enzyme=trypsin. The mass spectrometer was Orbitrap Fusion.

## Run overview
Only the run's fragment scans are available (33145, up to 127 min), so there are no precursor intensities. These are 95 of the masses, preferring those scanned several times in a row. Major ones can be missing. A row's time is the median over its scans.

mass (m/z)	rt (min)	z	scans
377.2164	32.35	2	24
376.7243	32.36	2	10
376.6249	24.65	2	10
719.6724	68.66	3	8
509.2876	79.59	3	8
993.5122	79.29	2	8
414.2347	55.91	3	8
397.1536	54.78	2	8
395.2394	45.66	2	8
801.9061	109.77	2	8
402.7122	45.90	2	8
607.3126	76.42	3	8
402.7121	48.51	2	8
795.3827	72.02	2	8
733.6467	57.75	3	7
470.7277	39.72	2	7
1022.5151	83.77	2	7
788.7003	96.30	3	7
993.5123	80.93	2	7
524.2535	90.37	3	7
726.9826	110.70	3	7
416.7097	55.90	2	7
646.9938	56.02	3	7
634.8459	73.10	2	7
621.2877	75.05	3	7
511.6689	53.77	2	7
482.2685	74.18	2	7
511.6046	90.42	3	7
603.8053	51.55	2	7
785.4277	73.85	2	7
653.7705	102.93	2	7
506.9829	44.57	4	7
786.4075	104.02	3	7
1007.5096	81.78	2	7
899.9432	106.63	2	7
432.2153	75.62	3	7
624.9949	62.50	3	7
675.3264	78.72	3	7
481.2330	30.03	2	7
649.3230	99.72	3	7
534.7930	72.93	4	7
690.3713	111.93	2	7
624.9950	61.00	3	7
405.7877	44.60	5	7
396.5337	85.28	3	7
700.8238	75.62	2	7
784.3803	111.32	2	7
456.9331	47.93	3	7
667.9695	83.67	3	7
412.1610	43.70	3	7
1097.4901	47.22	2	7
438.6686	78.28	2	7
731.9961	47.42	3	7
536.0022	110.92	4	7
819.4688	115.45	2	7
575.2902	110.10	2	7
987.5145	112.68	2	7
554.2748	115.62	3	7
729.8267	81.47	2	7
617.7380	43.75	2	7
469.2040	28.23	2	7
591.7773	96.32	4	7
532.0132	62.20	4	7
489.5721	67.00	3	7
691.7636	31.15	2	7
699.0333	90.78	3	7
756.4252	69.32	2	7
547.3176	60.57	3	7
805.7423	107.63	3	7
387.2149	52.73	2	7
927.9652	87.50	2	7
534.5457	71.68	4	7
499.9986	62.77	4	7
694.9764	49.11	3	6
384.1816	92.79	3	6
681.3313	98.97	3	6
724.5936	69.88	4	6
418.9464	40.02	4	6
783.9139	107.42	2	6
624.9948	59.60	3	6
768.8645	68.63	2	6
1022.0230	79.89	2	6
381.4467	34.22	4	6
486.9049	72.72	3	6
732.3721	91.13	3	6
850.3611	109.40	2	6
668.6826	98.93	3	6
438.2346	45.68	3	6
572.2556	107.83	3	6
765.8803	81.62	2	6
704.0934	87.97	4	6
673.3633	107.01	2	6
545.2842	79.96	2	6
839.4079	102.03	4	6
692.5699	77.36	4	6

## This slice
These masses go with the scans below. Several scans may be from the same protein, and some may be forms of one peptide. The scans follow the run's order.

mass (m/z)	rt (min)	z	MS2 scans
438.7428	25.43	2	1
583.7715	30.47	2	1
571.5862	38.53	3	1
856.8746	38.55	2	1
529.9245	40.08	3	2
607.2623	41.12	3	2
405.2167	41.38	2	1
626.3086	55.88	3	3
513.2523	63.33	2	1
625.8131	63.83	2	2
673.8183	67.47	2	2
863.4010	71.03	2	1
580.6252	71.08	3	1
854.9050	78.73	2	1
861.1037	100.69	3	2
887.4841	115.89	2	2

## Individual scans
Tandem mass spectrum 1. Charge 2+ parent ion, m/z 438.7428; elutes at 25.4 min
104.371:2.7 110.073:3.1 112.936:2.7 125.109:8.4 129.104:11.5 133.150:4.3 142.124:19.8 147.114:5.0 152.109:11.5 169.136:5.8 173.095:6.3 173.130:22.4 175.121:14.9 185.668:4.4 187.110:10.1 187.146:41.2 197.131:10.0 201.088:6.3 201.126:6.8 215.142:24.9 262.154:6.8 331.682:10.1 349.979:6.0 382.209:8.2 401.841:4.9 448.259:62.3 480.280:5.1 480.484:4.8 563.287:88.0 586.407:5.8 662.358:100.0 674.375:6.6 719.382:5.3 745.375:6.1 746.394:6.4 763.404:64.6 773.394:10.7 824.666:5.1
First choice: LTVDK[Carboxymethyl]SR, 75%
Fragment matches: 662.36 -> y5; 563.29 -> y4; 763.40 -> y6; 448.26 -> y3; 187.15 -> a2; 215.14 -> b2; 173.13 -> int TV-CO; 175.12 -> y1; 331.68 -> y5(2+); 197.13 -> b2-H2O; 382.21 -> y6(2+); 262.15 -> y2; 201.13 -> int TV

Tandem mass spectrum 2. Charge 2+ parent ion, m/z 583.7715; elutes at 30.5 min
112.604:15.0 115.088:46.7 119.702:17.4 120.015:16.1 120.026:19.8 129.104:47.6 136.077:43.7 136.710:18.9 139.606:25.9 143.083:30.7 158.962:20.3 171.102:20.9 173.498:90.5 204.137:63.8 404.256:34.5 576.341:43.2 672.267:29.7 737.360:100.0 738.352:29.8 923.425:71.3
First choice: AATGEC[Carboxymethyl]TATVGK, 99%
Fragment matches: 737.36 -> y7; 923.43 -> y9; 204.14 -> y2; 129.10 -> y1-H2O; 115.09 -> a2; 576.34 -> y6; 404.26 -> y4; 143.08 -> b2

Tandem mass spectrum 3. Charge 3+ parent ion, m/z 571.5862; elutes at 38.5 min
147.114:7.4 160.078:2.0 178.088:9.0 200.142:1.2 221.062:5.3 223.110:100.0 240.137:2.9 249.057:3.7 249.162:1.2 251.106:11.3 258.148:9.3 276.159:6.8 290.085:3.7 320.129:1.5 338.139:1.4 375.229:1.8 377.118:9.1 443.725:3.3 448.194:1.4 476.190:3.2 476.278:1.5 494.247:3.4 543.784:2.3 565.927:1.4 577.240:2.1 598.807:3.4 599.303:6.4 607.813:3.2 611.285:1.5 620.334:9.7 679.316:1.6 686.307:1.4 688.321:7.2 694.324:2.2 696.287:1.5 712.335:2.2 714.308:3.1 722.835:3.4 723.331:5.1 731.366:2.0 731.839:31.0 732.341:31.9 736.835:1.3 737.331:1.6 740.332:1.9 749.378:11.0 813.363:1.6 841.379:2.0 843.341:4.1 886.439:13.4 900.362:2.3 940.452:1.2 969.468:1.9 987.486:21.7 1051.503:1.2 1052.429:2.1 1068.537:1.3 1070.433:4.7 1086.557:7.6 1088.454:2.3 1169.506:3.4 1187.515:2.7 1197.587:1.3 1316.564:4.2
First choice: SYSC[Carboxymethyl]QVTHEGSTVEK, 99%
Fragment matches: 223.11 -> a2; 732.34 -> y13(2+) isotope; 731.84 -> y13(2+); 987.49 -> y9; 886.44 -> y8; 251.11 -> b2; 749.38 -> y7; 620.33 -> y6; 258.15 -> y2-H2O; 377.12 -> int SC[Carboxymethyl]Q; 1086.56 -> y10; 147.11 -> y1; 688.32 -> y12(2+); 276.16 -> y2; 599.30 -> y11-NH3(2+); 221.06 -> int SC[Carboxymethyl]-CO; 723.33 -> y13-NH3(2+); 249.06 -> int SC[Carboxymethyl]; 290.09 -> int C[Carboxymethyl]Q; 494.25 -> y9(2+); 598.81 -> y11-H2O(2+); 722.84 -> y13-H2O(2+); 443.73 -> y8(2+); 476.19 -> int SC[Carboxymethyl]QV; 607.81 -> y11(2+); 543.78 -> y10(2+); 731.37 -> y7-H2O; 969.47 -> y9-H2O; 375.23 -> y3; 813.36 -> y14(2+); 679.32 -> y12-H2O(2+); 476.28 -> y4; 320.13 -> b3-H2O; 338.14 -> b3; 1197.59 -> y11-NH3; 1068.54 -> y10-H2O

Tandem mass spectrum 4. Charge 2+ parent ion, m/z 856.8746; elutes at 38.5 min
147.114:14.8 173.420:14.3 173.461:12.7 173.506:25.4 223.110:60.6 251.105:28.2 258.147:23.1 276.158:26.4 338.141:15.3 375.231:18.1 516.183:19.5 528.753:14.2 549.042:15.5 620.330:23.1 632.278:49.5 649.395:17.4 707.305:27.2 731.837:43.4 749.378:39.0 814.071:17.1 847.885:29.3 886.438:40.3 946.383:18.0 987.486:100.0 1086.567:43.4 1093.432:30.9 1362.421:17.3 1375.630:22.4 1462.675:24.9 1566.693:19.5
Same neutral mass as scan 3, at another charge and at about the same time. Shared peaks include scan 3's y2, y3, y6, y7, y8, y9, y10 and y13(2+).
First choice: SYSC[Carboxymethyl]QVTHEGSTVEK, 99%
Fragment matches: 987.49 -> y9; 223.11 -> a2; 731.84 -> y13(2+); 1086.57 -> y10; 886.44 -> y8; 749.38 -> y7; 1093.43 -> b9; 847.89 -> parent-H2O(2+); 251.11 -> b2; 276.16 -> y2; 1462.68 -> y13; 620.33 -> y6; 258.15 -> y2-H2O; 1375.63 -> y12; 375.23 -> y3; 946.38 -> b8-H2O; 338.14 -> b3; 147.11 -> y1

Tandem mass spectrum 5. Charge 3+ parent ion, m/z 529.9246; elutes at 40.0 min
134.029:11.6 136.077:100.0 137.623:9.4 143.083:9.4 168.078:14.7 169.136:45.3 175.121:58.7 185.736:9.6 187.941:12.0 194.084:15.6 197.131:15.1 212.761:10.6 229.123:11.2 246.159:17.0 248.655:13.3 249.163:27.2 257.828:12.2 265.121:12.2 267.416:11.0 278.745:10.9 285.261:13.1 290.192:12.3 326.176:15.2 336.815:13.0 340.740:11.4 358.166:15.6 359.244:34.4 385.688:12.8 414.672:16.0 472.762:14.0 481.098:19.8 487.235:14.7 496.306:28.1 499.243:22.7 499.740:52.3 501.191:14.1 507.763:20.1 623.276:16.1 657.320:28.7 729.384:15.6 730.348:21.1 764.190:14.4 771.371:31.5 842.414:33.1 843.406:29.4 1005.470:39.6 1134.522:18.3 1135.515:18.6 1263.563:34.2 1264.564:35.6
First choice: KPVEEYANC[Carboxymethyl]HLAR, 99%
Fragment matches: 136.08 -> immonium Y; 175.12 -> y1; 169.14 -> int PV-CO; 1005.47 -> y8; 1264.56 -> y10 isotope; 359.24 -> y3; 1263.56 -> y10; 842.41 -> y7; 771.37 -> y6; 657.32 -> y5; 496.31 -> y4; 730.35 -> y12(2+); 1134.52 -> y9; 246.16 -> y2; 623.28 -> y10-H2O(2+); 358.17 -> int VEE; 326.18 -> int PVE; 197.13 -> int PV; 487.24 -> y12(3+); 248.66 -> y4(2+); 229.12 -> int VE

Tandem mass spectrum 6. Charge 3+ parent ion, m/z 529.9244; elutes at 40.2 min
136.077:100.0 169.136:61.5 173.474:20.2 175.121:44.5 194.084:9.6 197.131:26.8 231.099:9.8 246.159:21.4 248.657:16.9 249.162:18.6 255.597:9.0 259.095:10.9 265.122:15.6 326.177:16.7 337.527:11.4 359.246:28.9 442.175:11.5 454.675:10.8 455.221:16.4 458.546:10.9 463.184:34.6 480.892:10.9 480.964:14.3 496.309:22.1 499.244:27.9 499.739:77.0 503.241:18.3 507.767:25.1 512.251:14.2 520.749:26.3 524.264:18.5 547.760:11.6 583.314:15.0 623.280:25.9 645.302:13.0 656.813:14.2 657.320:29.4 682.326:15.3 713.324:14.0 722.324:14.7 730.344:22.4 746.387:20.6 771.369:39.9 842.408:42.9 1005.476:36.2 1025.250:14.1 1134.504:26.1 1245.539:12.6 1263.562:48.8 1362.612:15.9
Same precursor as scan 5 and at about the same time. Shared peaks include scan 5's y4(2+), y5, y6, y7, y8, y9, y10 and y12(2+).
First choice: KPVEEYANC[Carboxymethyl]HLAR, 99%
Fragment matches: 136.08 -> immonium Y; 169.14 -> int PV-CO; 1263.56 -> y10; 175.12 -> y1; 842.41 -> y7; 771.37 -> y6; 1005.48 -> y8; 657.32 -> y5; 359.25 -> y3; 197.13 -> int PV; 1134.50 -> y9; 623.28 -> y10-H2O(2+); 730.34 -> y12(2+); 496.31 -> y4; 246.16 -> y2; 746.39 -> b6; 524.26 -> parent-NH3(3+); 503.24 -> y8(2+); 248.66 -> y4(2+); 326.18 -> int PVE; 455.22 -> int PVEE; 1362.61 -> y11; 583.31 -> b5; 1245.54 -> y10-H2O; 259.10 -> int EE; 231.10 -> int EE-CO

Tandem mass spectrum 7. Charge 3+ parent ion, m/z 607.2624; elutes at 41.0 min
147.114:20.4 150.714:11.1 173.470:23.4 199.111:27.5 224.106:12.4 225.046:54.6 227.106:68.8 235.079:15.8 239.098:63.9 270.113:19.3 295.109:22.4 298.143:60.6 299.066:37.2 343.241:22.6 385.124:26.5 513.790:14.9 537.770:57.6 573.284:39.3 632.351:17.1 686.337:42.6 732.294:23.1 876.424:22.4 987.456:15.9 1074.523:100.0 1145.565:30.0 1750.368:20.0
First choice: EGTC[Carboxymethyl]PEAPTDEC[Carboxymethyl]KPVK, 90%
Fragment matches: 1074.52 -> y9; 227.11 -> int PE; 298.14 -> int PEA; 537.77 -> y9(2+); 686.34 -> y12(2+); 573.28 -> y10(2+); 1145.57 -> y10; 199.11 -> int PT; 732.29 -> int PTDEC[Carboxymethyl]K; 343.24 -> y3; 876.42 -> y7; 147.11 -> y1; 270.11 -> b3-H2O; 632.35 -> y5

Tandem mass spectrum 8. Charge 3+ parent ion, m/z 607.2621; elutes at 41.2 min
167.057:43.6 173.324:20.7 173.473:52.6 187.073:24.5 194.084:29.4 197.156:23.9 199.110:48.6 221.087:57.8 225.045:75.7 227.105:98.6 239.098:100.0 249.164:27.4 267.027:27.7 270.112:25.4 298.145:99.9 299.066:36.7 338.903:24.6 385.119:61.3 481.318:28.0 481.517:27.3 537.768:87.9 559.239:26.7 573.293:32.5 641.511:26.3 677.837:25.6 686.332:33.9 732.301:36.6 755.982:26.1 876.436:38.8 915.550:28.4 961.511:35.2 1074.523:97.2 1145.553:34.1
The same precursor as scan 7 and at about the same time. The peaks in common include that scan's y9, y9(2+), y10 and y12(2+).
First choice: EGTC[Carboxymethyl]PEAPTDEC[Carboxymethyl]KPVK, 90%
Fragment matches: 298.15 -> int PEA; 1074.52 -> y9; 537.77 -> y9(2+); 1145.55 -> y10; 686.33 -> y12(2+); 270.11 -> b3-H2O; 187.07 -> b2

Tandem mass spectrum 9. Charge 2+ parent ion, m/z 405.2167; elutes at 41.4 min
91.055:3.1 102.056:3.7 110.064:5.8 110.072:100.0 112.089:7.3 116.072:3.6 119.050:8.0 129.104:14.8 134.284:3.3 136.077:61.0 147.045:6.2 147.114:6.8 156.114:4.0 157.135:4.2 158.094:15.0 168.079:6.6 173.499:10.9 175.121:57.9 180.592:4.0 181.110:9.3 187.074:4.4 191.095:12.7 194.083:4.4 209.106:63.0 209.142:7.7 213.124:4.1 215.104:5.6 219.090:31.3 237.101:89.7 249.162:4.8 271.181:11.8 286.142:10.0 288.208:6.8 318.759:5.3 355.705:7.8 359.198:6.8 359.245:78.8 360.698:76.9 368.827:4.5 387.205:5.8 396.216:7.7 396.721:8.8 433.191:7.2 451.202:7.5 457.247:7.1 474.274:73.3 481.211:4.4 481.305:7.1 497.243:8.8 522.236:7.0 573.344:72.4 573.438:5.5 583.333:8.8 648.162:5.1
First choice: [Formyl]-AHVDALR, 90%
Fragment matches: 110.07 -> immonium H; 237.10 -> b2; 359.25 -> y3; 474.27 -> y4; 573.34 -> y5; 209.11 -> a2; 175.12 -> y1; 219.09 -> b2-H2O; 158.09 -> y1-NH3; 271.18 -> y2-NH3; 286.14 -> int VDA; 355.71 -> y6(2+); 396.22 -> parent-H2O(2+); 451.20 -> b4; 112.09 -> immonium R-NH3; 433.19 -> b4-H2O; 457.25 -> y4-NH3; 522.24 -> b5; 288.21 -> y2; 215.10 -> int VD; 187.07 -> int DA

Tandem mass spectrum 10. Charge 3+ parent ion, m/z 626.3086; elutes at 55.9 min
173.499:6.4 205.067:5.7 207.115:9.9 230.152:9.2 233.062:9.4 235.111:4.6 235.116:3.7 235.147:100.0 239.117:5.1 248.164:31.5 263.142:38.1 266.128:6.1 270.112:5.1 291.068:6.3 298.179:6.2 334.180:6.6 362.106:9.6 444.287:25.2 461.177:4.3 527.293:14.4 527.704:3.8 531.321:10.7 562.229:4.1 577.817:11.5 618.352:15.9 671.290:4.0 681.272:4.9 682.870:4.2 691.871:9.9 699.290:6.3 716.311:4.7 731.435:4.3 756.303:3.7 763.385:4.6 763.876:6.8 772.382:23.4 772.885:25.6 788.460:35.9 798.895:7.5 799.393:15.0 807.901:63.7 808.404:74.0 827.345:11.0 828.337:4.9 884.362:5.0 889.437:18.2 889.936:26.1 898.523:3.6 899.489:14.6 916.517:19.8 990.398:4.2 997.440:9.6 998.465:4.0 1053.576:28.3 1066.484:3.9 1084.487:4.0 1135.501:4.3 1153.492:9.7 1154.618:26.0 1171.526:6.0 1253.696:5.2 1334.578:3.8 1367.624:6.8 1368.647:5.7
First choice: VYAC[Carboxymethyl]EVTHQGLSSPVTK, 99%
Fragment matches: 235.15 -> a2; 808.40 -> y15(2+) isotope; 807.90 -> y15(2+); 263.14 -> b2; 788.46 -> y8; 248.16 -> y2; 1053.58 -> y10; 889.94 -> y16(2+) isotope; 1154.62 -> y11; 772.89 -> y14(2+) isotope; 444.29 -> y4; 772.38 -> y14(2+); 916.52 -> y9; 889.44 -> y16(2+); 618.35 -> y6; 799.39 -> y15-NH3(2+); 899.49 -> y9-NH3; 527.29 -> y10(2+); 577.82 -> y11(2+); 531.32 -> y5; 207.12 -> int YA-CO; 691.87 -> y13(2+); 362.11 -> int AC[Carboxymethyl]E; 233.06 -> int AC[Carboxymethyl]; 230.15 -> y2-H2O; 798.90 -> y15-H2O(2+); 763.88 -> y14-NH3(2+); 334.18 -> b3; 291.07 -> int C[Carboxymethyl]E; 298.18 -> int PVT; 266.13 -> int HQ; 205.07 -> int AC[Carboxymethyl]-CO; 1253.70 -> y12; 239.12 -> int TH; 235.11 -> int YA; 763.39 -> y14-H2O(2+); 731.44 -> y7; 461.18 -> int AC[Carboxymethyl]EV; 682.87 -> y13-H2O(2+)

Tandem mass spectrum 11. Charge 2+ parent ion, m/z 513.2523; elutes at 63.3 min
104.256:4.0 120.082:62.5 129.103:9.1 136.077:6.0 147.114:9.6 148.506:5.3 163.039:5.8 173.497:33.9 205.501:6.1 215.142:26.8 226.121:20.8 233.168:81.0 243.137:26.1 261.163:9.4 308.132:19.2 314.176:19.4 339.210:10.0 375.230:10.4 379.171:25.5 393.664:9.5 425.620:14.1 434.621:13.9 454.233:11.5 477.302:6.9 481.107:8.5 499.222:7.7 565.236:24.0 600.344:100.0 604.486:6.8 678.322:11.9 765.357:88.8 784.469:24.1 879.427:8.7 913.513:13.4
First choice: FISLGEAC[Carboxymethyl]K, 99%
Fragment matches: 765.36 -> y7; 233.17 -> a2; 120.08 -> immonium F; 379.17 -> y3; 565.24 -> y5; 308.13 -> y2; 678.32 -> y6; 147.11 -> y1; 261.16 -> b2; 129.10 -> y1-H2O
Probable second peptide in the scan: IEAIPQIDK (2+, m/z 513.80): 243.14 -> b2; 314.18 -> b3; 375.23 -> y3; 600.34 -> y5; 784.47 -> y7; 913.51 -> y8

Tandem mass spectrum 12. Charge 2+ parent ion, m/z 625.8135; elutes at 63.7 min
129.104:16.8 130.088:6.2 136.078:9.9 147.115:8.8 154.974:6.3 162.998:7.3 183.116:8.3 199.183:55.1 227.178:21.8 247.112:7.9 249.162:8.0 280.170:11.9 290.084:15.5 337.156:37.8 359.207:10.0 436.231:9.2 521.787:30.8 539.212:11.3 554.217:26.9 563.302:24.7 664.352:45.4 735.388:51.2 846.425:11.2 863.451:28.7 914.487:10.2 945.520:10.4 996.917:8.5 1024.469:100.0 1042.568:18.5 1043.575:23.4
First choice: LIC[Carboxymethyl]QATGFSPR, 99%
Fragment matches: 1024.47 -> y9; 199.18 -> a2; 735.39 -> y7; 664.35 -> y6; 863.45 -> y8; 563.30 -> y5; 227.18 -> b2; 290.08 -> int C[Carboxymethyl]Q; 846.43 -> y8-NH3; 359.21 -> y3

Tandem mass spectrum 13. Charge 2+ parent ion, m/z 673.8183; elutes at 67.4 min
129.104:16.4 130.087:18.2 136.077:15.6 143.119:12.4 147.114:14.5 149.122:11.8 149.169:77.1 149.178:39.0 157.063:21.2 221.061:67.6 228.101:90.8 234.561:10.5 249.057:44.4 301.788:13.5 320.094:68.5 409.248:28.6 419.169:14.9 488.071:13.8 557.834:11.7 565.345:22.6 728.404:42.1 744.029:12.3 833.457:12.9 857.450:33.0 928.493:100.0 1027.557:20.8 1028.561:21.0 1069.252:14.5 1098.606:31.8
First choice: SC[Carboxymethyl]AVAEYGVYVK, 99%
Fragment matches: 928.49 -> y8; 320.09 -> b3; 221.06 -> a2; 249.06 -> b2; 728.40 -> y6; 857.45 -> y7; 1098.61 -> y10; 409.25 -> y3; 565.35 -> y5; 1028.56 -> y9 isotope; 1027.56 -> y9; 130.09 -> y1-NH3; 129.10 -> y1-H2O; 136.08 -> immonium Y; 419.17 -> b4; 147.11 -> y1

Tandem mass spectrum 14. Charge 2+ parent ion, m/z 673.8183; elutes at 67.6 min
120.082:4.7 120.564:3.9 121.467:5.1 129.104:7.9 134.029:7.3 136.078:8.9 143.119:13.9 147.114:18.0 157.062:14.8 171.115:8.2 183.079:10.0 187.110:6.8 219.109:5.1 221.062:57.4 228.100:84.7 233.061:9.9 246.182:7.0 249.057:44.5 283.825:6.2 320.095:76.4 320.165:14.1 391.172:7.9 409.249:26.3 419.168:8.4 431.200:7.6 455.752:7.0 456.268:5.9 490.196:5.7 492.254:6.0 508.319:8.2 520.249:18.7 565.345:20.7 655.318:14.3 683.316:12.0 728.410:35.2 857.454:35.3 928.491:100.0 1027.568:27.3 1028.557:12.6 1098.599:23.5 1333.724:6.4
Same precursor as scan 13 and at about the same time. Recurring here: scan 13's y1, y3, y5, y6, y7, y8, y9 and y10.
First choice: SC[Carboxymethyl]AVAEYGVYVK, 99%
Fragment matches: 928.49 -> y8; 320.10 -> b3; 221.06 -> a2; 249.06 -> b2; 857.45 -> y7; 728.41 -> y6; 1027.57 -> y9; 409.25 -> y3; 1098.60 -> y10; 565.35 -> y5; 147.11 -> y1; 320.17 -> int YGV; 143.12 -> int AV-CO; 233.06 -> int C[Carboxymethyl]A; 136.08 -> immonium Y; 419.17 -> b4; 508.32 -> y4; 171.12 -> int AV; 391.17 -> a4; 129.10 -> y1-H2O; 246.18 -> y2; 490.20 -> b5

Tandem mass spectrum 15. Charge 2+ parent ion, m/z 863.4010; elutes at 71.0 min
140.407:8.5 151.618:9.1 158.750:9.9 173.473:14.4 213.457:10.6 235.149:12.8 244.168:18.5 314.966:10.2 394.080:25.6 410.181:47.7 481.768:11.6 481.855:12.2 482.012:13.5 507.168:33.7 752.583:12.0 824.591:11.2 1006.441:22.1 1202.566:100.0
First choice: YVM[Oxidation]LPVADQDQC[Carboxymethyl]IR at M+1, 30%
Fragment matches: 1202.57 -> y10; 410.18 -> b3; 1006.44 -> y8; 235.15 -> a2

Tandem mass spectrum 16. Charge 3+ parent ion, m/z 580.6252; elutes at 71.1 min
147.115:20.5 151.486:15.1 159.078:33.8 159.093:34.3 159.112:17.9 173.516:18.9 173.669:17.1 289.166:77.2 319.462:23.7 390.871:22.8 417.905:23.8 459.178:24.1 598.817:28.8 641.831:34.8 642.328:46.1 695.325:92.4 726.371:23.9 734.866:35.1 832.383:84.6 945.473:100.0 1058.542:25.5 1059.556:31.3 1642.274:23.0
First choice: SALWSHLLHYQDNR, 90%
Fragment matches: 945.47 -> y7; 695.33 -> y5; 832.38 -> y6; 289.17 -> y2; 642.33 -> y10(2+) isotope; 734.87 -> y11(2+); 641.83 -> y10(2+); 159.09 -> immonium W; 159.08 -> b2; 1058.54 -> y8; 726.37 -> b12(2+)

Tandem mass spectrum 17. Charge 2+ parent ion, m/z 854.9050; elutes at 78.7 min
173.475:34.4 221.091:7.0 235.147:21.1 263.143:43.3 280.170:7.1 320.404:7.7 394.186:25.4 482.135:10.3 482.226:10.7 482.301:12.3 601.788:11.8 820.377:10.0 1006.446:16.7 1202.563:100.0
First choice: YVMLPVADQDQC[Carboxymethyl]IR, 90%
Fragment matches: 1202.56 -> y10; 263.14 -> b2; 394.19 -> b3; 235.15 -> a2; 1006.45 -> y8; 601.79 -> y10(2+); 820.38 -> y6

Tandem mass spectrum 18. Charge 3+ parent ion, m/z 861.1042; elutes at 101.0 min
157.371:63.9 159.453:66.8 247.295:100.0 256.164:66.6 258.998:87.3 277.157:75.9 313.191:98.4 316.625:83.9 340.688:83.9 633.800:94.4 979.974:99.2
First choice: unknown

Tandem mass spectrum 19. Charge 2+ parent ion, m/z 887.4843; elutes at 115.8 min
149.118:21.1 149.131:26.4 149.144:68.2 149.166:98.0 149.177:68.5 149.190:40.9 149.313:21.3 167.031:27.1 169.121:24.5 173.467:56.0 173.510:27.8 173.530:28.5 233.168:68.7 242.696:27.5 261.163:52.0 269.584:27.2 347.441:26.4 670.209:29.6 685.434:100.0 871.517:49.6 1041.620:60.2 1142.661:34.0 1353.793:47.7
First choice: FIC[Carboxymethyl]PLTGLWPINTLK, 90%
Fragment matches: 685.43 -> y6; 233.17 -> a2; 1041.62 -> y9; 261.16 -> b2; 871.52 -> y7; 1142.66 -> y10

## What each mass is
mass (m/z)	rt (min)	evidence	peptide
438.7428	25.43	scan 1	LTVDK[Carboxymethyl]SR (uncertain)
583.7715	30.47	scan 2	AATGEC[Carboxymethyl]TATVGK
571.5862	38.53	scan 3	SYSC[Carboxymethyl]QVTHEGSTVEK
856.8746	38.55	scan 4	SYSC[Carboxymethyl]QVTHEGSTVEK
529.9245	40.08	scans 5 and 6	KPVEEYANC[Carboxymethyl]HLAR
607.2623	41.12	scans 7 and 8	EGTC[Carboxymethyl]PEAPTDEC[Carboxymethyl]KPVK
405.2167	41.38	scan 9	[Formyl]-AHVDALR
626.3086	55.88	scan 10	VYAC[Carboxymethyl]EVTHQGLSSPVTK
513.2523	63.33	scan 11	FISLGEAC[Carboxymethyl]K
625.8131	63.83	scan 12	LIC[Carboxymethyl]QATGFSPR
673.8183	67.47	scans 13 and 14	SC[Carboxymethyl]AVAEYGVYVK
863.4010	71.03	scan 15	YVM[Oxidation]LPVADQDQC[Carboxymethyl]IR at M+1 (only a guess)
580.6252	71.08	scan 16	SALWSHLLHYQDNR
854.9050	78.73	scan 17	YVMLPVADQDQC[Carboxymethyl]IR
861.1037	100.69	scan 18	no label
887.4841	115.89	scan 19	FIC[Carboxymethyl]PLTGLWPINTLK